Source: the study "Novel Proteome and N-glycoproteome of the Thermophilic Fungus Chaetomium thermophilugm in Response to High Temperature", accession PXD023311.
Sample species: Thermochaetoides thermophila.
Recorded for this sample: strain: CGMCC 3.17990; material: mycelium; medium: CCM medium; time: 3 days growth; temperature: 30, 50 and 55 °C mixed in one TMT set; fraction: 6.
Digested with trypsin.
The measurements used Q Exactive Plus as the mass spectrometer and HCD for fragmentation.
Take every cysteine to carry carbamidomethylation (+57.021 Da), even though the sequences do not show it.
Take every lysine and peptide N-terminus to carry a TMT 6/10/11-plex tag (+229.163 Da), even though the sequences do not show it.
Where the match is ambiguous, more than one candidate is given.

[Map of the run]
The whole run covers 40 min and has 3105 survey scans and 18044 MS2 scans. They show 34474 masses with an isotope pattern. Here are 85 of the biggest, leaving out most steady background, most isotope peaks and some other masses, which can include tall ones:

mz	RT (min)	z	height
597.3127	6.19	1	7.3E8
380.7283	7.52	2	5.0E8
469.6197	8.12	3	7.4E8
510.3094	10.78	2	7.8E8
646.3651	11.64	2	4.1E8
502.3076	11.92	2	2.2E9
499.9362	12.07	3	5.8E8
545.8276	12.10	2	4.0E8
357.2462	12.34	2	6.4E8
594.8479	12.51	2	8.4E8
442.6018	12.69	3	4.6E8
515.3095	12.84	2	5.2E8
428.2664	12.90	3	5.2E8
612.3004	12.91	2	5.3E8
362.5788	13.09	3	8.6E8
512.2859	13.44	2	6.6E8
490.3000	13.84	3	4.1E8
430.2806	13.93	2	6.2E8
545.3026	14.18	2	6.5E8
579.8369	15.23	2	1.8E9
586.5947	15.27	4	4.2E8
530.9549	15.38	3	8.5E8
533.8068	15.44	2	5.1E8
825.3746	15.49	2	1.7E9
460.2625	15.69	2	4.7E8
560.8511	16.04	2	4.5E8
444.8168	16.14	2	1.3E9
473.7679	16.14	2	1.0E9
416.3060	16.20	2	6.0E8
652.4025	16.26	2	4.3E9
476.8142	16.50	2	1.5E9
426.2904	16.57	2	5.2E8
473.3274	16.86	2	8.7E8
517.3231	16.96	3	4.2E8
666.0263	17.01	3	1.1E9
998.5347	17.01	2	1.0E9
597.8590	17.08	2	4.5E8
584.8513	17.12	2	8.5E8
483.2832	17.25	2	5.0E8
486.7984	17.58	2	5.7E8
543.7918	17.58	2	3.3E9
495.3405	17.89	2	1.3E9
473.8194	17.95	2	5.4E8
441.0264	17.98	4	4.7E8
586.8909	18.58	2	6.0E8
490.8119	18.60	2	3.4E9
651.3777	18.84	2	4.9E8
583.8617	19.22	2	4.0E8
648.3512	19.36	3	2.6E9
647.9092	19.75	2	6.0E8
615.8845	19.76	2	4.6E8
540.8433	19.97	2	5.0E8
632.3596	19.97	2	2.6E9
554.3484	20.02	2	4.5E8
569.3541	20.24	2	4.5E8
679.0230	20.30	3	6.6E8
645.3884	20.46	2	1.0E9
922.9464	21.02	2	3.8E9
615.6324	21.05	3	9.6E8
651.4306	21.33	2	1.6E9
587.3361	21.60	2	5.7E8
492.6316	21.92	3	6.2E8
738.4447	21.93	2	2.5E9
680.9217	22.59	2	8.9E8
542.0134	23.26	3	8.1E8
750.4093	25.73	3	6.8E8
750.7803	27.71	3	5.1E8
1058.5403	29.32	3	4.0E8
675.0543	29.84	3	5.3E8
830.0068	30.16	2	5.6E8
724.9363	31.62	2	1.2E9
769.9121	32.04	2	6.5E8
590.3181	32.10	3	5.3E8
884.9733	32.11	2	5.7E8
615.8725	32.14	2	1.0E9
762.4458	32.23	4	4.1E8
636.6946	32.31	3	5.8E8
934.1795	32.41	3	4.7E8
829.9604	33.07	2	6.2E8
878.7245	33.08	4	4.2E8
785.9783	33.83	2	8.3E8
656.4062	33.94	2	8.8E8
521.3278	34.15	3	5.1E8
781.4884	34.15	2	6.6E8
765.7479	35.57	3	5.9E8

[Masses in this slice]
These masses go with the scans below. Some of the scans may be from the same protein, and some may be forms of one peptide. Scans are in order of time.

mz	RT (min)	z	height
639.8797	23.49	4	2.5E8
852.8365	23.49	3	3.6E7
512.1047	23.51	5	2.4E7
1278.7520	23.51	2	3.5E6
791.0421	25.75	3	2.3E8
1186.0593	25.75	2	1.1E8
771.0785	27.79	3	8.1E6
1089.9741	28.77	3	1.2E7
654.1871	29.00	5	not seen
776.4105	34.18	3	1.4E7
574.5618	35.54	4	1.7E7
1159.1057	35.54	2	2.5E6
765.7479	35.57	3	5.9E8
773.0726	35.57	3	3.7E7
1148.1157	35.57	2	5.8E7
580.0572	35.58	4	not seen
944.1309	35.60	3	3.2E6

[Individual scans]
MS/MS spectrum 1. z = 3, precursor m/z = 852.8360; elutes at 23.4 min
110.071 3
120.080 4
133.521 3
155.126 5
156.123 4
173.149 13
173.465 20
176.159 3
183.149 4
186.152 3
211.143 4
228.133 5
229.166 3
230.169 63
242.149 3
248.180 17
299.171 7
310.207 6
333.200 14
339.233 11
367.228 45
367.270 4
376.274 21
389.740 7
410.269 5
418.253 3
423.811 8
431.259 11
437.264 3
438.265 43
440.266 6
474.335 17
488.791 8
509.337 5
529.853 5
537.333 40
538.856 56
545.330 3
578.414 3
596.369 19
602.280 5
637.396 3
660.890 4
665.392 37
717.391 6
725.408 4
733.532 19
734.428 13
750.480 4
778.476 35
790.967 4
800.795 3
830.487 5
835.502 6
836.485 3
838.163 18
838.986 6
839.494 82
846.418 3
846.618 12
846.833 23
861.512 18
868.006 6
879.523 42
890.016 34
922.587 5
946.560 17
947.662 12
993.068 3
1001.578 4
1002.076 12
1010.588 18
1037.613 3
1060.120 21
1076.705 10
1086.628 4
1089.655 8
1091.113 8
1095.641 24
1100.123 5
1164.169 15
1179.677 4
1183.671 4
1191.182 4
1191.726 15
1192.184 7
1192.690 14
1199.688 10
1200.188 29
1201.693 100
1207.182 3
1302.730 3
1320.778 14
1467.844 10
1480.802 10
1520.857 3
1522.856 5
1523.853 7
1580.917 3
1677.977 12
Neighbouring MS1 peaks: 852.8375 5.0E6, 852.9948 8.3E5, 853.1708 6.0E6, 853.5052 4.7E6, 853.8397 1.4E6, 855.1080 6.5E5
Peak labels: 376.274 = y1 +K; 733.532 = y2 +K; 367.270 = y2++; 846.618 = y3 +I; 423.811 = y3++; 947.662 = y4 +T; 474.335 = y4++; 1076.705 = y5 +E; 538.856 = y5++; 1191.726 = y6 +D; 596.369 = y6++; 1320.778 = y7 +E; 660.890 = y7++; 1467.844 = y8 +F; 734.428 = y8++; 1580.917 = y9 +L; 790.967 = y9++; 1677.977 = y10 +P; 839.494 = y10++; 890.016 = y11++ +T; 946.560 = y12++ +L; 1010.588 = y13++ +Q; 1060.120 = y14++ +V; 1095.641 = y15++ +A; 367.228 = b1 +H; 438.265 = b2 +A; 537.333 = b3 +V; 665.392 = b4 +Q; 333.200 = b4++; 778.476 = b5 +L; 389.740 = b5++; 879.523 = b6 +T; 440.266 = b6++; 488.791 = b7++ +P; 1089.655 = b8 +L; 545.330 = b8++; 1480.802 = b11 +FED; 1091.113 = b15++; 529.853 = y5-H2O++; 830.487 = y10-H2O++; 1001.578 = y13-H2O++; 1002.076 = y13-NH3++; 1086.628 = y15-H2O++; 861.512 = b6-H2O; 431.259 = b6-H2O++; 339.233 = a1; 410.269 = a2; 509.337 = a3; 637.396 = a4; 750.480 = a5; 846.833 = parent-H2O+++; 183.149 = int. PL-CO; 211.143 = int. PL; 228.133 = int. VQ; 242.149 = int. QL; 299.171 = int. AVQ; 602.280 = int. PLFED; 110.071 = immonium H; 120.080 = immonium F; 230.169 = tag ion
Candidate sequences:
- HAVQLTPLFEDETIKK: 0.99

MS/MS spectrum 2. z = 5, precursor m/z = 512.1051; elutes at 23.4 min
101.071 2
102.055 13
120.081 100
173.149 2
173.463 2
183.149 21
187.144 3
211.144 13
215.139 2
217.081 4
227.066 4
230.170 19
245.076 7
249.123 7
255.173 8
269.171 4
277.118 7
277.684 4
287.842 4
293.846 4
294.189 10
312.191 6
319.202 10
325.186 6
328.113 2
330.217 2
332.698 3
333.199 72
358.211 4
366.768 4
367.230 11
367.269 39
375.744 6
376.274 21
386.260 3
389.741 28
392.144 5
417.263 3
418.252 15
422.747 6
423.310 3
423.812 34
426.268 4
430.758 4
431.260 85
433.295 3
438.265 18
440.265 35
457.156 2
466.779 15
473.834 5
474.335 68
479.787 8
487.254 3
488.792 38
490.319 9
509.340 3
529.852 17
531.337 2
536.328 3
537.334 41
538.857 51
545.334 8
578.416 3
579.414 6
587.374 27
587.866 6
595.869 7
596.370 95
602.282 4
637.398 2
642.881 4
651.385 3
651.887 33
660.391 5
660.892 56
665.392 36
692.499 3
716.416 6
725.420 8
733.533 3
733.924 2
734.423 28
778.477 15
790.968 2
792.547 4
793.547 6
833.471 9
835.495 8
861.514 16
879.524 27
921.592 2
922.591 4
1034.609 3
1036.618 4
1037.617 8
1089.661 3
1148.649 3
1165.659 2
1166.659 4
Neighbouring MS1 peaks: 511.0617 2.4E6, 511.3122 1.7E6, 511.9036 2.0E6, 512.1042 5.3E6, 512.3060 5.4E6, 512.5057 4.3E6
Same neutral mass as scan 1, in a different charge state and at about the same time. Recurring here: that scan's y2++, y3++, y4++, y5++, y6++, y7++, y8++ and y9++.
Peak labels: 376.274 = y1 +K; 733.533 = y2 +K; 367.269 = y2++; 423.812 = y3++ +I; 474.335 = y4++ +T; 538.857 = y5++ +E; 596.370 = y6++ +D; 660.892 = y7++ +E; 734.423 = y8++ +F; 790.968 = y9++ +L; 367.230 = b1 +H; 438.265 = b2 +A; 537.334 = b3 +V; 269.171 = b3++; 665.392 = b4 +Q; 333.199 = b4++; 778.477 = b5 +L; 389.741 = b5++; 879.524 = b6 +T; 440.265 = b6++; 488.792 = b7++ +P; 1089.661 = b8 +L; 545.334 = b8++; 529.852 = y5-H2O++; 651.887 = y7-H2O++; 725.420 = y8-H2O++; 861.514 = b6-H2O; 431.260 = b6-H2O++; 479.787 = b7-H2O++; 536.328 = b8-H2O++; 509.340 = a3; 637.398 = a4; 183.149 = int. PL-CO; 187.144 = int. LT-CO; 211.144 = int. PL; 215.139 = int. LT; 217.081 = int. ED-CO; 227.066 = int. ED-H2O; 245.076 = int. ED; 249.123 = int. FE-CO; 277.118 = int. FE; 312.191 = int. LTP; 358.211 = int. PLF; 392.144 = int. FED; 487.254 = int. PLFE; 602.282 = int. PLFED; 101.071 = immonium Q; 102.055 = immonium E; 120.081 = immonium F; 230.170 = tag ion
Candidate sequences:
- HAVQLTPLFEDETIKK: 0.99

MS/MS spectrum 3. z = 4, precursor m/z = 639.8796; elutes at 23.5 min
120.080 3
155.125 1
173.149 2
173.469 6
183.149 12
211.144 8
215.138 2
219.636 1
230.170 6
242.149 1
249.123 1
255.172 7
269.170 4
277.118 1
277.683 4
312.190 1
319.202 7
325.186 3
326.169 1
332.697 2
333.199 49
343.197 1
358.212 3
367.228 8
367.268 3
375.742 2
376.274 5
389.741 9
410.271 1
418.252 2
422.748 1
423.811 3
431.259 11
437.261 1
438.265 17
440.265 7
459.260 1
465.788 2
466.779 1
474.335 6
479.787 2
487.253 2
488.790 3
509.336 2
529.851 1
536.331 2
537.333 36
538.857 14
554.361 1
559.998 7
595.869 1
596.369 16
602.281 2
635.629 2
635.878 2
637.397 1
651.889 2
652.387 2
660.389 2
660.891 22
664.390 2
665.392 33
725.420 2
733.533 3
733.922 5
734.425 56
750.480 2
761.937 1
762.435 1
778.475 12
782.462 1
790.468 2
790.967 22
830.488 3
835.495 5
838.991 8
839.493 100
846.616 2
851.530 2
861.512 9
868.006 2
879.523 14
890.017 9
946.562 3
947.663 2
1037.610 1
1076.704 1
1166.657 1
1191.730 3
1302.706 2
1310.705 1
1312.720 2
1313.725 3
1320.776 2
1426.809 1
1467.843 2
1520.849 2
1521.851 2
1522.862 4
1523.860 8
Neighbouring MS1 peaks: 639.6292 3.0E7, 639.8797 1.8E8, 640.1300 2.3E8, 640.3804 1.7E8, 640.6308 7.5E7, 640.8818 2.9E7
The same neutral mass as scan 2, in a different charge state and at about the same time. Recurring here: scan 2's y2++, y3++, y4++, y5++, y6++, y7++, y8++ and y9++.
Peak labels: 376.274 = y1 +K; 733.533 = y2 +K; 367.268 = y2++; 846.616 = y3 +I; 423.811 = y3++; 947.663 = y4 +T; 474.335 = y4++; 1076.704 = y5 +E; 538.857 = y5++; 1191.730 = y6 +D; 596.369 = y6++; 1320.776 = y7 +E; 660.891 = y7++; 1467.843 = y8 +F; 734.425 = y8++; 790.967 = y9++ +L; 839.493 = y10++ +P; 559.998 = y10+++; 890.017 = y11++ +T; 946.562 = y12++ +L; 367.228 = b1 +H; 438.265 = b2 +A; 219.636 = b2++; 537.333 = b3 +V; 269.170 = b3++; 665.392 = b4 +Q; 333.199 = b4++; 778.475 = b5 +L; 389.741 = b5++; 879.523 = b6 +T; 440.265 = b6++; 488.790 = b7++ +P; 529.851 = y5-H2O++; 651.889 = y7-H2O++; 725.420 = y8-H2O++; 830.488 = y10-H2O++; 861.512 = b6-H2O; 431.259 = b6-H2O++; 479.787 = b7-H2O++; 536.331 = b8-H2O++; 410.271 = a2; 509.336 = a3; 637.397 = a4; 750.480 = a5; 851.530 = a6; 183.149 = int. PL-CO; 211.144 = int. PL; 215.138 = int. LT; 242.149 = int. QL; 249.123 = int. FE-CO; 277.118 = int. FE; 312.190 = int. LTP; 325.186 = int. QLT-H2O; 343.197 = int. QLT; 358.212 = int. PLF; 459.260 = int. TPLF; 487.253 = int. PLFE; 602.281 = int. PLFED; 120.080 = immonium F; 230.170 = tag ion; 652.387 = y7-H2O++ isotope
Candidate sequences:
- HAVQLTPLFEDETIKK: 0.99

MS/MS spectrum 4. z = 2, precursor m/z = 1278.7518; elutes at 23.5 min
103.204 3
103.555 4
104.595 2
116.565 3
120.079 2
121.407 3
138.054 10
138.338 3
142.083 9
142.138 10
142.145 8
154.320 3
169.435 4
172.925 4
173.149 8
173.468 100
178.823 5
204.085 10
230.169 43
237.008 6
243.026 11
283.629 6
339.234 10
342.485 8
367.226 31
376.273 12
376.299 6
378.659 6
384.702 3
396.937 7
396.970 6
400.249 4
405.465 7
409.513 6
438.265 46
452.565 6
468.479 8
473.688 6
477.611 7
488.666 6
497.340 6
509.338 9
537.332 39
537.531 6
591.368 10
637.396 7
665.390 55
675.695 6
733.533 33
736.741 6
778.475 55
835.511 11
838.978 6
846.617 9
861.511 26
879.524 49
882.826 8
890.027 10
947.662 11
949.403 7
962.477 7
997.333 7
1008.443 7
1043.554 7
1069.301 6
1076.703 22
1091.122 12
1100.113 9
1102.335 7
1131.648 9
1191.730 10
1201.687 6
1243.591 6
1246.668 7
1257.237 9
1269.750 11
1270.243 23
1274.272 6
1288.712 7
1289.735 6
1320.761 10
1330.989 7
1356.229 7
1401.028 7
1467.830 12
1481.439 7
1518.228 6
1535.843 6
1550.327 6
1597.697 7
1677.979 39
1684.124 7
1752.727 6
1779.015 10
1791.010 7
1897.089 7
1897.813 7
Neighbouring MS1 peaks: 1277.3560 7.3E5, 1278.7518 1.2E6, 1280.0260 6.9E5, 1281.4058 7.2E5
Same neutral mass as scan 2, in a different charge state and at about the same time. The peaks in common include that scan's b1, b2, b3, b4, b5, b6, y1 and y2.
Peak labels: 376.273 = y1 +K; 733.533 = y2 +K; 846.617 = y3 +I; 947.662 = y4 +T; 1076.703 = y5 +E; 1191.730 = y6 +D; 1320.761 = y7 +E; 1467.830 = y8 +F; 1677.979 = y10 +PL; 1779.015 = y11 +T; 890.027 = y11++; 367.226 = b1 +H; 438.265 = b2 +A; 537.332 = b3 +V; 665.390 = b4 +Q; 778.475 = b5 +L; 879.524 = b6 +T; 1091.122 = b15++; 861.511 = b6-H2O; 339.234 = a1; 509.338 = a3; 637.396 = a4; 1269.750 = parent-H2O++; 1270.243 = parent-NH3++; 120.079 = immonium F; 230.169 = tag ion
Candidate sequences:
- HAVQLTPLFEDETIKK: 0.99

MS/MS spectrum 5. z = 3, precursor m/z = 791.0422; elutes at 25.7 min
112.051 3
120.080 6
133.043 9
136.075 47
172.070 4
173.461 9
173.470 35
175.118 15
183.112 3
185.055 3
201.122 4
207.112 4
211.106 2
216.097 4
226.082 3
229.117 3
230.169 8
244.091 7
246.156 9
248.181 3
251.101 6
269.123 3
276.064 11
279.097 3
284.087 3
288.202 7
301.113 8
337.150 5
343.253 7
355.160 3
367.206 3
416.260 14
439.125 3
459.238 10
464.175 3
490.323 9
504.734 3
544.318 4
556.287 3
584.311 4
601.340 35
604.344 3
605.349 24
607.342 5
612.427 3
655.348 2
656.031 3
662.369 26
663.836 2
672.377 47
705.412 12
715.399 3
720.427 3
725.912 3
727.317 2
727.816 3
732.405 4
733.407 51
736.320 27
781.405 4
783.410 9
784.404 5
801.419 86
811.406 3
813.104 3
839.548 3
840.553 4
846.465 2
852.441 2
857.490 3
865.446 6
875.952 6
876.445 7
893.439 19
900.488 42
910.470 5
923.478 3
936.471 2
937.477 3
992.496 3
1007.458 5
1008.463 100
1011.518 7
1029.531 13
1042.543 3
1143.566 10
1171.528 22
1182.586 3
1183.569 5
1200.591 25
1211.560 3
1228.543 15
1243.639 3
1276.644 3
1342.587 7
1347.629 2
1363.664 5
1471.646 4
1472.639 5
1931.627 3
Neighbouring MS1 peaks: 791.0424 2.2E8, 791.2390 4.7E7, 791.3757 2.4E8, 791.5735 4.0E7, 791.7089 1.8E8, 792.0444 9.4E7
Peak labels: 175.118 = y1 +R; 246.156 = y2 +A; 416.260 = y4 +GI; 544.318 = y5 +Q; 601.340 = y6 +G; 672.377 = y7 +A; 801.419 = y8 +E; 900.488 = y9 +V; 1029.531 = y10 +E; 1143.566 = y11 +N; 1200.591 = y12 +G; 1363.664 = y13 +Y; 343.253 = b1 +L; 490.323 = b2 +F; 605.349 = b3 +D; 662.369 = b4 +G; 733.407 = b5 +A; 893.439 = b6 +C; 1008.463 = b7 +D; 1171.528 = b8 +Y; 1228.543 = b9 +G; 1342.587 = b10 +N; 1471.646 = b11 +E; 584.311 = y6-NH3; 655.348 = y7-NH3; 783.410 = y8-H2O; 1011.518 = y10-H2O; 1182.586 = y12-H2O; 1183.569 = y12-NH3; 715.399 = b5-H2O; 705.412 = a5; 865.446 = a6; 172.070 = int. GN; 201.122 = int. EV-CO; 211.106 = int. EV-H2O; 216.097 = int. NE-CO; 226.082 = int. NE-H2O; 229.117 = int. EV; 244.091 = int. NE; 251.101 = int. DY-CO; 276.064 = int. CD; 279.097 = int. DY; 301.113 = int. GNE; 439.125 = int. CDY; 464.175 = int. YGNE; 120.080 = immonium F; 133.043 = immonium C(cam); 136.075 = immonium Y; 230.169 = tag ion; 1472.639 = b11 isotope
Candidate sequences:
- LFDGACDYGNEVEAGQGIAR: 0.99

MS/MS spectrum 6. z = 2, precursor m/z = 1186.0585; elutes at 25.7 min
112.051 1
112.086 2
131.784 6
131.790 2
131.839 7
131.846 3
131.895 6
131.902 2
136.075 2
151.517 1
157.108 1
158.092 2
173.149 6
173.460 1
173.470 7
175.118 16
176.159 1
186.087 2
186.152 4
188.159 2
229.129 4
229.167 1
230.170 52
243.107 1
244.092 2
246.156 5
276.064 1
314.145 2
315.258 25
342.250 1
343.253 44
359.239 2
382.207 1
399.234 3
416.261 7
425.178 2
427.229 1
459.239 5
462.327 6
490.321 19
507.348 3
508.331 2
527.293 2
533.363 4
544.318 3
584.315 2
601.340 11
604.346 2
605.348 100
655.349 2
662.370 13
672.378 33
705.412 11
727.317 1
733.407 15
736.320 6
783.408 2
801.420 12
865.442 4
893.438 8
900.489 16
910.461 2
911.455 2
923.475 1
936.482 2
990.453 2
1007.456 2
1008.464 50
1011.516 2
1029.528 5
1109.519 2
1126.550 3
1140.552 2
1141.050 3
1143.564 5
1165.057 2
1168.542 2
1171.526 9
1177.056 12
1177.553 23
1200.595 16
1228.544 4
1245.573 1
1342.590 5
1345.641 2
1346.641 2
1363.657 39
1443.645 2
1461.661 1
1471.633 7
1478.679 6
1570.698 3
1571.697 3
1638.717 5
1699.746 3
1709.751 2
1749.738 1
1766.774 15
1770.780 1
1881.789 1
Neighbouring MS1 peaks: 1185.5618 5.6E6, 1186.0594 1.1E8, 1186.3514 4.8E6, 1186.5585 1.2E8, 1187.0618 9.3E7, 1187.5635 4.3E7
The same neutral mass as scan 5, at another charge and at about the same time. Shared peaks include that scan's y6, y7, y8, y9, y10, y11, y12 and y13.
Peak labels: 175.118 = y1 +R; 246.156 = y2 +A; 359.239 = y3 +I; 416.261 = y4 +G; 544.318 = y5 +Q; 601.340 = y6 +G; 672.378 = y7 +A; 801.420 = y8 +E; 900.489 = y9 +V; 1029.528 = y10 +E; 1143.564 = y11 +N; 1200.595 = y12 +G; 1363.657 = y13 +Y; 1478.679 = y14 +D; 1638.717 = y15 +C; 1709.751 = y16 +A; 1766.774 = y17 +G; 1881.789 = y18 +D; 343.253 = b1 +L; 490.321 = b2 +F; 605.348 = b3 +D; 662.370 = b4 +G; 733.407 = b5 +A; 893.438 = b6 +C; 1008.464 = b7 +D; 1171.526 = b8 +Y; 1228.544 = b9 +G; 1342.590 = b10 +N; 1471.633 = b11 +E; 1570.698 = b12 +V; 1699.746 = b13 +E; 1770.780 = b14 +A; 157.108 = y1-H2O; 158.092 = y1-NH3; 229.129 = y2-NH3; 399.234 = y4-NH3; 527.293 = y5-NH3; 584.315 = y6-NH3; 655.349 = y7-NH3; 783.408 = y8-H2O; 1011.516 = y10-H2O; 1126.550 = y11-NH3; 1345.641 = y13-H2O; 1346.641 = y13-NH3; 1461.661 = y14-NH3; 1749.738 = y17-NH3; 990.453 = b7-H2O; 315.258 = a1; 462.327 = a2; 705.412 = a5; 865.442 = a6; 1443.645 = a11; 1177.056 = parent-H2O++; 1177.553 = parent-NH3++; 186.087 = int. GQ; 243.107 = int. GQG; 244.092 = int. NE; 276.064 = int. CD; 314.145 = int. AGQG; 112.086 = immonium R-NH3; 136.075 = immonium Y; 230.170 = tag ion; 1571.697 = b12 isotope
Candidate sequences:
- LFDGACDYGNEVEAGQGIAR: 0.99

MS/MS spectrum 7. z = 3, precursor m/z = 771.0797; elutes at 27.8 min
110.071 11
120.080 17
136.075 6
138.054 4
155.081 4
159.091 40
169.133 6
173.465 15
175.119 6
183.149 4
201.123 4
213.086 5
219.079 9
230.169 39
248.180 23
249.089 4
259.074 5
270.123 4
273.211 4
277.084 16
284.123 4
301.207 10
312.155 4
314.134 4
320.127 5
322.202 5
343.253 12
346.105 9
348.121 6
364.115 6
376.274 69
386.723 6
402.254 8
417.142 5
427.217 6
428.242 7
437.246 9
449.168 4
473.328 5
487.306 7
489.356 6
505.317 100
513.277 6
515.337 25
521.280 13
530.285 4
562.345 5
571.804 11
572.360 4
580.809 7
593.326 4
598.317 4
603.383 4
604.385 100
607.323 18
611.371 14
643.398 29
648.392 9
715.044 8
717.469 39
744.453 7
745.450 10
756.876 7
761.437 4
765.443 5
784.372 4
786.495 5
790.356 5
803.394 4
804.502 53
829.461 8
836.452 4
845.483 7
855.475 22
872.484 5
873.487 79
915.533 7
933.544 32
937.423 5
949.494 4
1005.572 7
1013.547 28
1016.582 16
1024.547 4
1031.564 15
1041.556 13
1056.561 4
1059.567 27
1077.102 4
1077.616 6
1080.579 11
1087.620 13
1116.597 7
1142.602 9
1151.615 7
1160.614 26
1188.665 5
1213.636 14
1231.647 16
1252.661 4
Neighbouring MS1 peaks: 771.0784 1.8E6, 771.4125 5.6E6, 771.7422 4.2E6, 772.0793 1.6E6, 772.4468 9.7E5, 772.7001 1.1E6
Peak labels: 376.274 = y1 +K; 505.317 = y2 +E; 604.385 = y3 +V; 717.469 = y4 +L; 804.502 = y5 +S; 933.544 = y6 +E; 1080.579 = y7 +M[Oxidation]; 1151.615 = y8 +A; 1252.661 = y9 +T; 301.207 = b1 +A; 402.254 = b2 +T; 515.337 = b3 +I; 643.398 = b4 +Q; 873.487 = b6 +ET; 1059.567 = b7 +W; 1160.614 = b8 +T; 1231.647 = b9 +A; 487.306 = y2-H2O; 786.495 = y5-H2O; 915.533 = y6-H2O; 1016.582 = y7-CH4SO; 1087.620 = y8-CH4SO; 1188.665 = y9-CH4SO; 855.475 = b6-H2O; 1041.556 = b7-H2O; 1142.602 = b8-H2O; 1213.636 = b9-H2O; 273.211 = a1; 1031.564 = a7; 201.123 = int. SL; 219.079 = int. AM[Oxidation]; 249.089 = int. M[Oxidation]E-CO; 259.074 = int. M[Oxidation]E-H2O; 277.084 = int. M[Oxidation]E; 320.127 = int. TAM[Oxidation]; 346.105 = int. M[Oxidation]ES-H2O; 348.121 = int. AM[Oxidation]E; 364.115 = int. M[Oxidation]ES; 449.168 = int. TAM[Oxidation]E; 159.091 = immonium W; 230.169 = tag ion
Candidate sequences:
- ATIQETWTAM[Oxidation]ESLVEK: 0.99

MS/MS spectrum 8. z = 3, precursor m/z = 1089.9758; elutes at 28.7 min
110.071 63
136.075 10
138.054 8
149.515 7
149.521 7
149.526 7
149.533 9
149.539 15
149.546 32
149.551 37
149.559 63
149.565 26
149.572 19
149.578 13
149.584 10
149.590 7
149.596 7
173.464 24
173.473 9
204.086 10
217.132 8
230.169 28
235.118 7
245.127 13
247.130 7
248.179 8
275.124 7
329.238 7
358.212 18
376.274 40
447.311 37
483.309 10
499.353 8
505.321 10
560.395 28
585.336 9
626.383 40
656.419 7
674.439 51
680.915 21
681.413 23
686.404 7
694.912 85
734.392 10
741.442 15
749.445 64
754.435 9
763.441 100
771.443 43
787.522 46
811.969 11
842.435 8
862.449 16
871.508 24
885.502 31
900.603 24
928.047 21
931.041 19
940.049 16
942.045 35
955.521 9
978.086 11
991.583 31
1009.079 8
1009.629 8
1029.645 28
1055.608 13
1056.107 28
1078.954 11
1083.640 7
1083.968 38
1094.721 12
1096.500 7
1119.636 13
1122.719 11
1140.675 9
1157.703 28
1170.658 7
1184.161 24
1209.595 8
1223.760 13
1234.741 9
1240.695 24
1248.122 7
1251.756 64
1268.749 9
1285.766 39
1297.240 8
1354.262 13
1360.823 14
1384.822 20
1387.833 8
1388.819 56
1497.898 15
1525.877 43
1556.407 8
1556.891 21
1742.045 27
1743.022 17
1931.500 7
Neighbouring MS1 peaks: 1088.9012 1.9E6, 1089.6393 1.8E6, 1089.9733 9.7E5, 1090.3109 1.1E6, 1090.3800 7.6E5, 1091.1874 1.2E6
Peak labels: 376.274 = y1 +K; 447.311 = y2 +A; 560.395 = y3 +L; 674.439 = y4 +N; 787.522 = y5 +L; 900.603 = y6 +L; 1029.645 = y7 +E; 1157.703 = y8 +Q; 1285.766 = y9 +Q; 1384.822 = y10 +V; 1742.045 = y13 +PFL; 940.049 = y14++ +H; 499.353 = b2 +IR; 1009.629 = b7; 505.321 = b7++; 1122.719 = b8 +I; 1251.756 = b9 +E; 626.383 = b9++; 1388.819 = b10 +H; 694.912 = b10++; 1525.877 = b11 +H; 763.441 = b11++; 811.969 = b12++ +P; 885.502 = b13++ +F; 942.045 = b14++ +L; 991.583 = b15++ +V; 1055.608 = b16++ +Q; 1119.636 = b17++ +Q; 1184.161 = b18++ +E; 1240.695 = b19++ +L; 1297.240 = b20++ +L; 1354.262 = b21++ +N; 1140.675 = y8-NH3; 1268.749 = y9-NH3; 931.041 = y14-H2O++; 1234.741 = b9-NH3; 686.404 = b10-NH3++; 754.435 = b11-H2O++; 1094.721 = a8; 1223.760 = a9; 1360.823 = a10; 1083.640 = parent-H2O+++; 1083.968 = parent-NH3+++; 217.132 = int. PF-CO; 235.118 = int. HP; 245.127 = int. PF; 247.130 = int. HH-CO; 275.124 = int. HH; 358.212 = int. PFL; 585.336 = int. PFLVQ; 110.071 = immonium H; 230.169 = tag ion; 1056.107 = b16++ isotope
Candidate sequences:
- IRPATLQIEHHPFLVQQELLNLAK picked at isotope +1: 0.99

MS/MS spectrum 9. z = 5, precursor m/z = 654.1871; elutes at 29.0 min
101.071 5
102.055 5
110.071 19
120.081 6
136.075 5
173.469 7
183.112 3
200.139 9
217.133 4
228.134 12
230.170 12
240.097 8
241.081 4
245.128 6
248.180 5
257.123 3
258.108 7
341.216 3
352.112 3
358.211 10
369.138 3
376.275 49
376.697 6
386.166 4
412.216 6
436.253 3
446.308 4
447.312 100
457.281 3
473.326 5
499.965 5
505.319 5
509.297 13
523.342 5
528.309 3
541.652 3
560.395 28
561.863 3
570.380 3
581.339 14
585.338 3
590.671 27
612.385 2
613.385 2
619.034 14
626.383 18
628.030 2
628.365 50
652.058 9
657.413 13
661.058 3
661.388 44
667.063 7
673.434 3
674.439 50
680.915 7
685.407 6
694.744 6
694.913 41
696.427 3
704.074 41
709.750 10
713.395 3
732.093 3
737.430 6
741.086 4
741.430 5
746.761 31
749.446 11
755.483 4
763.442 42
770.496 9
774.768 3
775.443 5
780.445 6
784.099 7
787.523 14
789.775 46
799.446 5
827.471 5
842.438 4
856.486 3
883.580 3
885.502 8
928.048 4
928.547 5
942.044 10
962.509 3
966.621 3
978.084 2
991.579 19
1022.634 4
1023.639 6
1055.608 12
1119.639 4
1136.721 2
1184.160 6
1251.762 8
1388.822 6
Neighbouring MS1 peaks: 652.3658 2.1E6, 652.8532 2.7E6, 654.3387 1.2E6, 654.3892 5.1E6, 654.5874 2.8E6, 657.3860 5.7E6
Peak labels: 376.275 = y1 +K; 447.312 = y2 +A; 560.395 = y3 +L; 674.439 = y4 +N; 787.523 = y5 +L; 505.319 = b7++; 561.863 = b8++ +I; 1251.762 = b9 +E; 626.383 = b9++; 1388.822 = b10 +H; 694.913 = b10++; 763.442 = b11++ +H; 509.297 = b11+++; 541.652 = b12+++ +P; 885.502 = b13++ +F; 590.671 = b13+++; 942.044 = b14++ +L; 628.365 = b14+++; 991.579 = b15++ +V; 661.388 = b15+++; 1055.608 = b16++ +Q; 704.074 = b16+++; 1119.639 = b17++ +Q; 746.761 = b17+++; 1184.160 = b18++ +E; 789.775 = b18+++; 827.471 = b19+++ +L; 657.413 = y4-NH3; 770.496 = y5-NH3; 883.580 = y6-NH3; 200.139 = int. VQ-CO; 217.133 = int. PF-CO; 228.134 = int. VQ; 240.097 = int. QE-H2O; 245.128 = int. PF; 257.123 = int. QQ; 258.108 = int. QE; 341.216 = int. LVQ; 358.211 = int. PFL; 386.166 = int. QQE; 457.281 = int. PFLV; 585.338 = int. PFLVQ; 713.395 = int. PFLVQQ; 101.071 = immonium Q; 102.055 = immonium E; 110.071 = immonium H; 120.081 = immonium F; 230.170 = tag ion
Candidate sequences:
- IRPATLQIEHHPFLVQQELLNLAK: 0.99

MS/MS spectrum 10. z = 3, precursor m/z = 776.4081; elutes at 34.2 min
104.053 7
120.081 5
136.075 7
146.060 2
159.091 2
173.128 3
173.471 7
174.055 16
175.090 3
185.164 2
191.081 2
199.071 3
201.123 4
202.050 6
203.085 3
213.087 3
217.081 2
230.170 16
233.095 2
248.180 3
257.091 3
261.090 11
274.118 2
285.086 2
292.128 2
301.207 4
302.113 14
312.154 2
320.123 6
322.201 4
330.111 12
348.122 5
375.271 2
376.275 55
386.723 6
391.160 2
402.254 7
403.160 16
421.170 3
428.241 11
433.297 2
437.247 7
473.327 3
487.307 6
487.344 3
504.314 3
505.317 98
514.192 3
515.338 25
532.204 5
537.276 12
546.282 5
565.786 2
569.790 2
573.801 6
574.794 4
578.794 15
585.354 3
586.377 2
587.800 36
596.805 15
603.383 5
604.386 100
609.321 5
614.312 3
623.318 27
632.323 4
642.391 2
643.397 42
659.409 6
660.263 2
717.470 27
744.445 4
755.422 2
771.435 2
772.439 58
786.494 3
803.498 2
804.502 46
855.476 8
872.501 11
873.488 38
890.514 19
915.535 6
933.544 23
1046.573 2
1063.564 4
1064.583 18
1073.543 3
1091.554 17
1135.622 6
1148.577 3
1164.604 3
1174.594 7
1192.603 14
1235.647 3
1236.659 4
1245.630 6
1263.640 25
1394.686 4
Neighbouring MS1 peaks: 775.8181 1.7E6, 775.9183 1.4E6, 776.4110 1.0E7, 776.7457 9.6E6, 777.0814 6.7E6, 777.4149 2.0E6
Against scan 7, the neutral mass is about 15.99 Da heavier. Recurring here: scan 7's b4, b6, y1, y2, y3, y4, y5 and y6.
Peak labels: 376.275 = y1 +K; 505.317 = y2 +E; 604.386 = y3 +V; 717.470 = y4 +L; 804.502 = y5 +S; 933.544 = y6 +E; 1064.583 = y7 +M; 1135.622 = y8 +A; 1236.659 = y9 +T; 301.207 = b1 +A; 402.254 = b2 +T; 515.338 = b3 +I; 643.397 = b4 +Q; 772.439 = b5 +E; 873.488 = b6 +T; 1091.554 = b7 +W[Dioxidation]; 1192.603 = b8 +T; 1263.640 = b9 +A; 1394.686 = b10 +M; 487.307 = y2-H2O; 586.377 = y3-H2O; 786.494 = y5-H2O; 915.535 = y6-H2O; 1046.573 = y7-H2O; 855.476 = b6-H2O; 1073.543 = b7-H2O; 1174.594 = b8-H2O; 1245.630 = b9-H2O; 487.344 = a3; 744.445 = a5; 1063.564 = a7; 1164.604 = a8; 1235.647 = a9; 173.128 = int. SL-CO; 175.090 = int. AM-CO; 199.071 = int. ES-H2O; 201.123 = int. SL; 203.085 = int. AM; 217.081 = int. ES; 233.095 = int. ME-CO; 261.090 = int. ME; 292.128 = int. TW[Dioxidation]-CO; 302.113 = int. TW[Dioxidation]-H2O; 320.123 = int. TW[Dioxidation]; 330.111 = int. MES-H2O; 348.122 = int. MES; 391.160 = int. W[Dioxidation]TA; 403.160 = int. TW[Dioxidation]T-H2O; 421.170 = int. TW[Dioxidation]T; 104.053 = immonium M; 159.091 = immonium W; 230.170 = tag ion
Candidate sequences:
- ATIQETW[Dioxidation]TAMESLVEK: 0.90

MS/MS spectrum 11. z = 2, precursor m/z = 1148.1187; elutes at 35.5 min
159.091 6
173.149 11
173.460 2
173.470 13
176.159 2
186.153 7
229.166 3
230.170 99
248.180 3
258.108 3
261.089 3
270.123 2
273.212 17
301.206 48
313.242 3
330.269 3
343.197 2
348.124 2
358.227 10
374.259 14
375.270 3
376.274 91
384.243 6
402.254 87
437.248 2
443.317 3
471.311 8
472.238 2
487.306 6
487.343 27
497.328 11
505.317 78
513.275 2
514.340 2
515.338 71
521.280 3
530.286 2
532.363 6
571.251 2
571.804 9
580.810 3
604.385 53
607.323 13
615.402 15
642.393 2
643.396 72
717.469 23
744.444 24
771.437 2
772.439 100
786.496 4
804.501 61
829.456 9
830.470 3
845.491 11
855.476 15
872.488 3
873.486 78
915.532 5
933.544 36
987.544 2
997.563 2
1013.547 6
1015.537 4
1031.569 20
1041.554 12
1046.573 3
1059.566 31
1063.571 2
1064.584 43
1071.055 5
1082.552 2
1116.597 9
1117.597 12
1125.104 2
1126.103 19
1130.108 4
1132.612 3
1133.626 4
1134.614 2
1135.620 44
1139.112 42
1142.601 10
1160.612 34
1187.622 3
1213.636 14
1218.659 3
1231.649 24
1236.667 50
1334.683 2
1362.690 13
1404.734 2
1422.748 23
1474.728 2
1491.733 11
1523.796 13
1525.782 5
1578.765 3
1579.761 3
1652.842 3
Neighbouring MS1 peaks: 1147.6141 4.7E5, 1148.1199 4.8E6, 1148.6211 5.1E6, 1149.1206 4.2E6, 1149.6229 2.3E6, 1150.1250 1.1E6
Relative to scan 7, this peptide measures about 15.99 Da lighter. Shared peaks include that scan's b8, b9, y1, y2, y3, y4, y5 and y6. Moved by the same mass: that scan's y7 to 1064.584, y8 to 1135.620, y9 to 1236.667.
Peak labels: 376.274 = y1 +K; 505.317 = y2 +E; 604.385 = y3 +V; 717.469 = y4 +L; 804.501 = y5 +S; 933.544 = y6 +E; 1064.584 = y7 +M; 1135.620 = y8 +A; 1236.667 = y9 +T; 1422.748 = y10 +W; 1523.796 = y11 +T; 1652.842 = y12 +E; 301.206 = b1 +A; 402.254 = b2 +T; 515.338 = b3 +I; 643.396 = b4 +Q; 772.439 = b5 +E; 873.486 = b6 +T; 1059.566 = b7 +W; 1160.612 = b8 +T; 1231.649 = b9 +A; 1362.690 = b10 +M; 1491.733 = b11 +E; 1578.765 = b12 +S; 487.306 = y2-H2O; 786.496 = y5-H2O; 915.532 = y6-H2O; 1046.573 = y7-H2O; 1218.659 = y9-H2O; 1404.734 = y10-H2O; 384.243 = b2-H2O; 497.328 = b3-H2O; 855.476 = b6-H2O; 1041.554 = b7-H2O; 1142.601 = b8-H2O; 1213.636 = b9-H2O; 273.212 = a1; 374.259 = a2; 487.343 = a3; 615.402 = a4; 744.444 = a5; 845.491 = a6; 1031.569 = a7; 1132.612 = a8; 1139.112 = parent-H2O++; 258.108 = int. QE; 261.089 = int. ME; 343.197 = int. TIQ; 348.124 = int. MES; 472.238 = int. TIQE; 159.091 = immonium W; 230.170 = tag ion; 1579.761 = b12 isotope
Candidate sequences:
- ATIQETWTAMESLVEK: 0.99

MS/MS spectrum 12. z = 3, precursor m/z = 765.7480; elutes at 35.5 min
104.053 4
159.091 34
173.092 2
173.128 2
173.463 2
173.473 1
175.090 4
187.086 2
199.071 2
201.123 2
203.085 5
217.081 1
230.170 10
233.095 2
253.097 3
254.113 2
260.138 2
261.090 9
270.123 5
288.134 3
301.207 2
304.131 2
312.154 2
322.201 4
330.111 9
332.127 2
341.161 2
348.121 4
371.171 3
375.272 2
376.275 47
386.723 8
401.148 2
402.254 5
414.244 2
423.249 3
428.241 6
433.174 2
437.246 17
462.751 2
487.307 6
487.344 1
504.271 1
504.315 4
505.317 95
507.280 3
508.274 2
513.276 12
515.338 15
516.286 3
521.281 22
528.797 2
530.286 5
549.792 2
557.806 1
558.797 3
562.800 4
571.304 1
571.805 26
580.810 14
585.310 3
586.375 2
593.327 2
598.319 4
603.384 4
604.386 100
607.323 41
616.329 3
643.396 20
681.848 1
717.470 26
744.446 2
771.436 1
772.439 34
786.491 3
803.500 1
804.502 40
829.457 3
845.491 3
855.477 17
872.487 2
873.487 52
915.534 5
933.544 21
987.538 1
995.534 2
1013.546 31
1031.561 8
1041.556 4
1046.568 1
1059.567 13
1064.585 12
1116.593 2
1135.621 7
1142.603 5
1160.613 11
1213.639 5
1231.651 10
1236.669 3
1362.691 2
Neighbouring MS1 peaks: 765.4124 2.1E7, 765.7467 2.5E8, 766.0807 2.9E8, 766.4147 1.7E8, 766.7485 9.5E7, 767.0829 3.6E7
Same neutral mass as scan 11, at another charge and at about the same time. Recurring here: that scan's y2, y3, y4, y5, y6, y7, y8 and y9.
Peak labels: 376.275 = y1 +K; 505.317 = y2 +E; 604.386 = y3 +V; 717.470 = y4 +L; 804.502 = y5 +S; 933.544 = y6 +E; 1064.585 = y7 +M; 1135.621 = y8 +A; 1236.669 = y9 +T; 301.207 = b1 +A; 402.254 = b2 +T; 515.338 = b3 +I; 643.396 = b4 +Q; 772.439 = b5 +E; 873.487 = b6 +T; 1059.567 = b7 +W; 1160.613 = b8 +T; 1231.651 = b9 +A; 1362.691 = b10 +M; 487.307 = y2-H2O; 586.375 = y3-H2O; 786.491 = y5-H2O; 915.534 = y6-H2O; 1046.568 = y7-H2O; 855.477 = b6-H2O; 1041.556 = b7-H2O; 1142.603 = b8-H2O; 1213.639 = b9-H2O; 487.344 = a3; 744.446 = a5; 845.491 = a6; 173.092 = int. TA; 173.128 = int. SL-CO; 175.090 = int. AM-CO; 199.071 = int. ES-H2O; 201.123 = int. SL; 203.085 = int. AM; 217.081 = int. ES; 233.095 = int. ME-CO; 260.138 = int. TW-CO; 261.090 = int. ME; 270.123 = int. TW-H2O; 288.134 = int. TW; 304.131 = int. TAM; 330.111 = int. MES-H2O; 332.127 = int. AME; 348.121 = int. MES; 433.174 = int. TAME; 104.053 = immonium M; 159.091 = immonium W; 230.170 = tag ion
Candidate sequences:
- ATIQETWTAMESLVEK: 0.99

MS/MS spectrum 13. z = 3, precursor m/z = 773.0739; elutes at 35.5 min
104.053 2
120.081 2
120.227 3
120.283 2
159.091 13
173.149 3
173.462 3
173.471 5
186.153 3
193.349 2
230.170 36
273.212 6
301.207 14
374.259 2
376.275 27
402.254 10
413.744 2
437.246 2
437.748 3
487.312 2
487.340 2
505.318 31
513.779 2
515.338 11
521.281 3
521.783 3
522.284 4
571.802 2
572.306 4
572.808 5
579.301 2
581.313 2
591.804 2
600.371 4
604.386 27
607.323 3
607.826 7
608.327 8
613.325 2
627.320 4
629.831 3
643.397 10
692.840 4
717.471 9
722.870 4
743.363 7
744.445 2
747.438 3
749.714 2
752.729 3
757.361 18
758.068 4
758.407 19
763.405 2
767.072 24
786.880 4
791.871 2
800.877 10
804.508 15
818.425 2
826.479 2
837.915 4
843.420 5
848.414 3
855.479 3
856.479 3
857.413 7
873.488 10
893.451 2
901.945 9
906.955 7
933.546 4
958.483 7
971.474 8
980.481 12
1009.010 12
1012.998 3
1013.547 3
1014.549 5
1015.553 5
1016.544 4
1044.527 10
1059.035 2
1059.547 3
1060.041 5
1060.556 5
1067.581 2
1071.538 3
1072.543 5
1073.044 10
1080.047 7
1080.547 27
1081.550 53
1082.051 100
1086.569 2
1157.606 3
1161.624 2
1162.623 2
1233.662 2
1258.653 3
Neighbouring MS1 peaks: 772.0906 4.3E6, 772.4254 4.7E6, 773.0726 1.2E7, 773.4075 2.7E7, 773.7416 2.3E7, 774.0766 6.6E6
Relative to scan 11, the neutral mass is about 21.98 Da heavier. The peaks in common include scan 11's b3, b4, b6, y1, y2, y3, y4 and y5. Shifted by that mass: that scan's y7 to 1086.569, y8 to 1157.606, y9 to 1258.653.
Peak labels: 376.275 = y1 +K; 505.318 = y2 +E; 604.386 = y3 +V; 717.471 = y4 +L; 804.508 = y5 +S; 1086.569 = y7 +ME[Cation:Na]; 1157.606 = y8 +A; 579.301 = y8++; 1258.653 = y9 +T; 629.831 = y9++; 722.870 = y10++ +W; 837.915 = y12++ +ET; 901.945 = y13++ +Q; 958.483 = y14++ +I; 1009.010 = y15++ +T; 301.207 = b1 +A; 402.254 = b2 +T; 515.338 = b3 +I; 643.397 = b4 +Q; 873.488 = b6 +ET; 487.312 = y2-H2O; 855.479 = b6-H2O; 273.212 = a1; 374.259 = a2; 487.340 = a3; 767.072 = parent-H2O+++; 104.053 = immonium M; 159.091 = immonium W; 230.170 = tag ion; 856.479 = b6-H2O isotope
Candidate sequences:
- ATIQETWTAMESLVEK plus a sodium ion in place of a proton (+21.982 Da), site not determined: 0.90

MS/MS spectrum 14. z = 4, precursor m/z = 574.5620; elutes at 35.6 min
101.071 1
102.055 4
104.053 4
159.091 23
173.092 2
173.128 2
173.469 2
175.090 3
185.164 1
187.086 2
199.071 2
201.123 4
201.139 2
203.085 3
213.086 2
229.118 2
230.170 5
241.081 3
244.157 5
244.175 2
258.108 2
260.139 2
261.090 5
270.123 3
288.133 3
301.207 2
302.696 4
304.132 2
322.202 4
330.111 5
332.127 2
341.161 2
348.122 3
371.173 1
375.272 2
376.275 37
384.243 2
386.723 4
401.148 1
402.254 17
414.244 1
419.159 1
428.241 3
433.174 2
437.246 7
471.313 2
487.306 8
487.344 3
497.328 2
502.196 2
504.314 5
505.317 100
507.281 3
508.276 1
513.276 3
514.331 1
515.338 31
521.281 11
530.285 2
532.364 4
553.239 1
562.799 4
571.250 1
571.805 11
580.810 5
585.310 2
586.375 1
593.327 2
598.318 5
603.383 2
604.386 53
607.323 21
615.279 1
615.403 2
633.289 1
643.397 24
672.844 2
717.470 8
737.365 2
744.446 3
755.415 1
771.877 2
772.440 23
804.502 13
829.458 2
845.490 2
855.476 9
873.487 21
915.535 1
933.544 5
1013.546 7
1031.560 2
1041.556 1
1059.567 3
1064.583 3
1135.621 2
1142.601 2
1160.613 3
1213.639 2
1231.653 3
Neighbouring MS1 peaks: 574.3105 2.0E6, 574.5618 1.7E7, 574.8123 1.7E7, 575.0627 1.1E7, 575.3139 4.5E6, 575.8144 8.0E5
Same neutral mass as scan 12, in a different charge state and at about the same time. The peaks in common include scan 12's y1, y2, y3, y4, y5, y6, y7 and y8.
Peak labels: 376.275 = y1 +K; 505.317 = y2 +E; 604.386 = y3 +V; 302.696 = y3++; 717.470 = y4 +L; 804.502 = y5 +S; 933.544 = y6 +E; 1064.583 = y7 +M; 1135.621 = y8 +A; 301.207 = b1 +A; 402.254 = b2 +T; 515.338 = b3 +I; 643.397 = b4 +Q; 772.440 = b5 +E; 873.487 = b6 +T; 1059.567 = b7 +W; 1160.613 = b8 +T; 1231.653 = b9 +A; 487.306 = y2-H2O; 244.157 = y2-H2O++; 586.375 = y3-H2O; 915.535 = y6-H2O; 384.243 = b2-H2O; 497.328 = b3-H2O; 755.415 = b5-NH3; 855.476 = b6-H2O; 1041.556 = b7-H2O; 1142.601 = b8-H2O; 1213.639 = b9-H2O; 487.344 = a3; 615.403 = a4; 744.446 = a5; 845.490 = a6; 173.092 = int. TA; 173.128 = int. SL-CO; 175.090 = int. AM-CO; 201.123 = int. SL; 203.085 = int. AM; 229.118 = int. VE; 258.108 = int. QE; 260.139 = int. TW-CO; 261.090 = int. ME; 270.123 = int. TW-H2O; 288.133 = int. TW; 304.132 = int. TAM; 330.111 = int. MES-H2O; 332.127 = int. AME; 348.122 = int. MES; 419.159 = int. AMES; 433.174 = int. TAME; 101.071 = immonium Q; 102.055 = immonium E; 104.053 = immonium M; 159.091 = immonium W; 230.170 = tag ion
Candidate sequences:
- ATIQETWTAMESLVEK: 0.99

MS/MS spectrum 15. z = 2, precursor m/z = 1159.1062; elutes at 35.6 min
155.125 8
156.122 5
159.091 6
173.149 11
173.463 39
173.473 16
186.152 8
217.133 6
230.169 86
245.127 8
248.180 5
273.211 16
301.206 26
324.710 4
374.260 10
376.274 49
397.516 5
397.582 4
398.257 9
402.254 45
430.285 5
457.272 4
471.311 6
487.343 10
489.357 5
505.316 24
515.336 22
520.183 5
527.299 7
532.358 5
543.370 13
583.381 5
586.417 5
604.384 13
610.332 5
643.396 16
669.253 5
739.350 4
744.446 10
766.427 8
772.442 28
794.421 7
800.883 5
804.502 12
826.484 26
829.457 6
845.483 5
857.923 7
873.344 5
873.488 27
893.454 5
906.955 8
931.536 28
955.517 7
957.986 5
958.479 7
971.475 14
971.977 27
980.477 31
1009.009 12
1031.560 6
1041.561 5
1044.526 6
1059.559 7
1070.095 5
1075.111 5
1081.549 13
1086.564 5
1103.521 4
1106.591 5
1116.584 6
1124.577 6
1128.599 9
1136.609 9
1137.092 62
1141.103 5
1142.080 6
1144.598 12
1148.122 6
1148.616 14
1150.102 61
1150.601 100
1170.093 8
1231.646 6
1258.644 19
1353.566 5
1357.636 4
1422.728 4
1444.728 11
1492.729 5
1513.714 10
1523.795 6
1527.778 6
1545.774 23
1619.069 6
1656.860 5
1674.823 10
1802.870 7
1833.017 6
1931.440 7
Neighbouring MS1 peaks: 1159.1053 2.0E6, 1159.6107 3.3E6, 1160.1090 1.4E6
Same neutral mass as scan 13, at another charge and at about the same time. Shared peaks include that scan's y1, y2, y3, y5, y7, y9, y14++ and y15++.
Peak labels: 376.274 = y1 +K; 505.316 = y2 +E; 604.384 = y3 +V; 804.502 = y5 +SL; 955.517 = y6 +E[Cation:Na]; 1086.564 = y7 +M; 1258.644 = y9 +TA; 1444.728 = y10 +W; 1545.774 = y11 +T; 1674.823 = y12 +E; 1802.870 = y13 +Q; 958.479 = y14++ +I; 1009.009 = y15++ +T; 301.206 = b1 +A; 402.254 = b2 +T; 515.336 = b3 +I; 643.396 = b4 +Q; 772.442 = b5 +E; 873.488 = b6 +T; 1059.559 = b7 +W; 1231.646 = b9 +TA; 1513.714 = b11 +ME[Cation:Na]; 1527.778 = y11-H2O; 1041.561 = b7-H2O; 273.211 = a1; 374.260 = a2; 487.343 = a3; 744.446 = a5; 1150.102 = parent-H2O++; 1150.601 = parent-NH3++; 159.091 = immonium W; 230.169 = tag ion
Candidate sequences:
- ATIQETWTAMESLVEK, carrying a sodium ion in place of a proton (+21.982 Da) at an undetermined site: 0.90

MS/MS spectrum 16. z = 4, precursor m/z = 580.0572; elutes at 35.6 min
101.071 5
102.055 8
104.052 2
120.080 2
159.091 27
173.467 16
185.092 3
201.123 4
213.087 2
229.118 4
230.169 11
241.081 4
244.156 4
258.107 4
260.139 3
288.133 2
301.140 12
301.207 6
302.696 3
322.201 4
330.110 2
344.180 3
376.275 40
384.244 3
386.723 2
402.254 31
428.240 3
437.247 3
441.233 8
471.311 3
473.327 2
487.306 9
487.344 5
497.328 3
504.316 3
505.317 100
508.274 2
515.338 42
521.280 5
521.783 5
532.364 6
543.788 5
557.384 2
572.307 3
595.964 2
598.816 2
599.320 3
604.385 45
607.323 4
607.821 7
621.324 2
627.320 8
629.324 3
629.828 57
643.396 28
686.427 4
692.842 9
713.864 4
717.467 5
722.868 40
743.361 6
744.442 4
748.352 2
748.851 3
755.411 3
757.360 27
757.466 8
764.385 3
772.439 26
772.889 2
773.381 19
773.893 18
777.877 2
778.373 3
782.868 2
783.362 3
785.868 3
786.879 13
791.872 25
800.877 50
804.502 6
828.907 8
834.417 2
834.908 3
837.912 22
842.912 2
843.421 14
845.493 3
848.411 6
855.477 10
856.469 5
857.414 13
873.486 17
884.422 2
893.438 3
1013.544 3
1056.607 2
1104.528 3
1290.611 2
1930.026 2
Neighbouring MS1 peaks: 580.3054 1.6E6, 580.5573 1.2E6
The same neutral mass as scan 13, in a different charge state and at about the same time. Recurring here: that scan's y1, y2, y3, y4, y5, y9++, y10++ and y12++.
Peak labels: 376.275 = y1 +K; 505.317 = y2 +E; 604.385 = y3 +V; 302.696 = y3++; 717.467 = y4 +L; 804.502 = y5 +S; 543.788 = y7++ +ME[Cation:Na]; 629.828 = y9++ +TA; 722.868 = y10++ +W; 837.912 = y12++ +ET; 301.207 = b1 +A; 402.254 = b2 +T; 515.338 = b3 +I; 643.396 = b4 +Q; 772.439 = b5 +E; 873.486 = b6 +T; 487.306 = y2-H2O; 244.156 = y2-H2O++; 713.864 = y10-H2O++; 764.385 = y11-H2O++; 828.907 = y12-H2O++; 384.244 = b2-H2O; 497.328 = b3-H2O; 755.411 = b5-NH3; 855.477 = b6-H2O; 487.344 = a3; 744.442 = a5; 845.493 = a6; 201.123 = int. SL; 229.118 = int. VE; 258.107 = int. QE; 260.139 = int. TW-CO; 288.133 = int. TW; 101.071 = immonium Q; 102.055 = immonium E; 104.052 = immonium M; 159.091 = immonium W; 230.169 = tag ion
Candidate sequences:
- ATIQETWTAMESLVEK with a sodium ion in place of a proton (+21.982 Da) (unlocalised): 0.90

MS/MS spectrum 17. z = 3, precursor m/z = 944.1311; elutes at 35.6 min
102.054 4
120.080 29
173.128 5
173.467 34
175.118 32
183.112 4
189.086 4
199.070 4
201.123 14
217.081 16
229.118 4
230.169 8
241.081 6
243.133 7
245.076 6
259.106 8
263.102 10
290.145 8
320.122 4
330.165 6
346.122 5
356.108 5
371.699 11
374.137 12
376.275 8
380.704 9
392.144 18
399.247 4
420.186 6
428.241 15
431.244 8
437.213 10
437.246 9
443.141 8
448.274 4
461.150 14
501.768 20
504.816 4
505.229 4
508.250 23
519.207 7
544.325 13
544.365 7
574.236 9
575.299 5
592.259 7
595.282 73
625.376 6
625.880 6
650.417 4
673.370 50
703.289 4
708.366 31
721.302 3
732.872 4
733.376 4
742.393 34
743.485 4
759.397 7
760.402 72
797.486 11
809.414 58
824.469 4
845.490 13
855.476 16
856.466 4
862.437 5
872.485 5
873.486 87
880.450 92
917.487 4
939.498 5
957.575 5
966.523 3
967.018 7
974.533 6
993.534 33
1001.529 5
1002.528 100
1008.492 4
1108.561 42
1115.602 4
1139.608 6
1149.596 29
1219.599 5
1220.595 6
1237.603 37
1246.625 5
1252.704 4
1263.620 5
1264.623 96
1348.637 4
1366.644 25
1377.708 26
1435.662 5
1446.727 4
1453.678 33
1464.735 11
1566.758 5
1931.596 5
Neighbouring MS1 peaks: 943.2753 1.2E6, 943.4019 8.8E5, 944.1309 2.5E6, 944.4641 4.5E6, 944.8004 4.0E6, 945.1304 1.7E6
Peak labels: 175.118 = y1 +R; 290.145 = y2 +D; 437.213 = y3 +F; 508.250 = y4 +A; 595.282 = y5 +S; 708.366 = y6 +I; 809.414 = y7 +T; 880.450 = y8 +A; 993.534 = y9 +I; 1108.561 = y10 +D; 1237.603 = y11 +E; 1366.644 = y12 +E; 1453.678 = y13 +S; 1566.758 = y14 +L; 431.244 = b2 +SN; 544.325 = b3 +L; 673.370 = b4 +E; 760.402 = b5 +S; 873.486 = b6 +I; 1002.528 = b7 +E; 1149.596 = b8 +F; 1264.623 = b9 +D; 1377.708 = b10 +L; 1464.735 = b11 +S; 420.186 = y3-NH3; 862.437 = y8-H2O; 1219.599 = y11-H2O; 1348.637 = y12-H2O; 1435.662 = y13-H2O; 742.393 = b5-H2O; 855.476 = b6-H2O; 856.466 = b6-NH3; 1446.727 = b11-H2O; 845.490 = a6; 974.533 = a7; 173.128 = int. SI-CO; 183.112 = int. SI-H2O; 189.086 = int. ES-CO; 199.070 = int. ES-H2O; 201.123 = int. SI; 217.081 = int. ES; 229.118 = int. DL; 243.133 = int. LE; 245.076 = int. ED; 263.102 = int. FD; 330.165 = int. LES; 346.122 = int. SEE; 392.144 = int. EFD; 461.150 = int. SEED; 505.229 = int. IEFD; 102.054 = immonium E; 120.080 = immonium F; 230.169 = tag ion; 1220.595 = y11-H2O isotope
Candidate sequences:
- SNLESIEFDLSEEDIATISAFDR: 0.99

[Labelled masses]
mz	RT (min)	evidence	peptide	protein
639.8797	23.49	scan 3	HAVQLTPLFEDETIKK	NAD(P)H-dependent D-xylose reductase-like protein (G0SCE7)
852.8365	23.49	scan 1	HAVQLTPLFEDETIKK	NAD(P)H-dependent D-xylose reductase-like protein (G0SCE7)
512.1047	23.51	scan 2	HAVQLTPLFEDETIKK	NAD(P)H-dependent D-xylose reductase-like protein (G0SCE7)
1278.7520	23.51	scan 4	HAVQLTPLFEDETIKK	NAD(P)H-dependent D-xylose reductase-like protein (G0SCE7)
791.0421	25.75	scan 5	LFDGACDYGNEVEAGQGIAR	NAD(P)H-dependent D-xylose reductase-like protein (G0SCE7)
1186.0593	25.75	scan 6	LFDGACDYGNEVEAGQGIAR	NAD(P)H-dependent D-xylose reductase-like protein (G0SCE7)
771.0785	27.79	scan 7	ATIQETWTAM[Oxidation]ESLVEK	NAD(P)H-dependent D-xylose reductase-like protein (G0SCE7)
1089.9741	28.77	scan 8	IRPATLQIEHHPFLVQQELLNLAK picked at isotope +1	NAD(P)H-dependent D-xylose reductase-like protein (G0SCE7)
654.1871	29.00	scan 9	IRPATLQIEHHPFLVQQELLNLAK	NAD(P)H-dependent D-xylose reductase-like protein (G0SCE7)
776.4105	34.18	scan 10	ATIQETW[Dioxidation]TAMESLVEK	NAD(P)H-dependent D-xylose reductase-like protein (G0SCE7)
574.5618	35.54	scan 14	ATIQETWTAMESLVEK	NAD(P)H-dependent D-xylose reductase-like protein (G0SCE7)
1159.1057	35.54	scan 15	ATIQETWTAMESLVEK plus a sodium ion in place of a proton (+21.982 Da), site not determined	NAD(P)H-dependent D-xylose reductase-like protein (G0SCE7)
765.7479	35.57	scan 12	ATIQETWTAMESLVEK	NAD(P)H-dependent D-xylose reductase-like protein (G0SCE7)
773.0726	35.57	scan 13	ATIQETWTAMESLVEK, carrying a sodium ion in place of a proton (+21.982 Da) at an undetermined site	NAD(P)H-dependent D-xylose reductase-like protein (G0SCE7)
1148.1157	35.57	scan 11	ATIQETWTAMESLVEK	NAD(P)H-dependent D-xylose reductase-like protein (G0SCE7)
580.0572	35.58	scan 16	ATIQETWTAMESLVEK, carrying a sodium ion in place of a proton (+21.982 Da) at an undetermined site	NAD(P)H-dependent D-xylose reductase-like protein (G0SCE7)
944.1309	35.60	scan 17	SNLESIEFDLSEEDIATISAFDR	NAD(P)H-dependent D-xylose reductase-like protein (G0SCE7)

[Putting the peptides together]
- Scans 1, 2, 3, 4, 5, 6, 7, 8, 9, 10, 11, 12, 13, 14, 15, 16 and 17: 5 peptides of NAD(P)H-dependent D-xylose reductase-like protein (CTHT_0056950, G0SCE7, Chaetomium thermophilum). These scans cover residues 45-64, 145-160, 185-208, 232-247 and 283-305 of its 325 residues.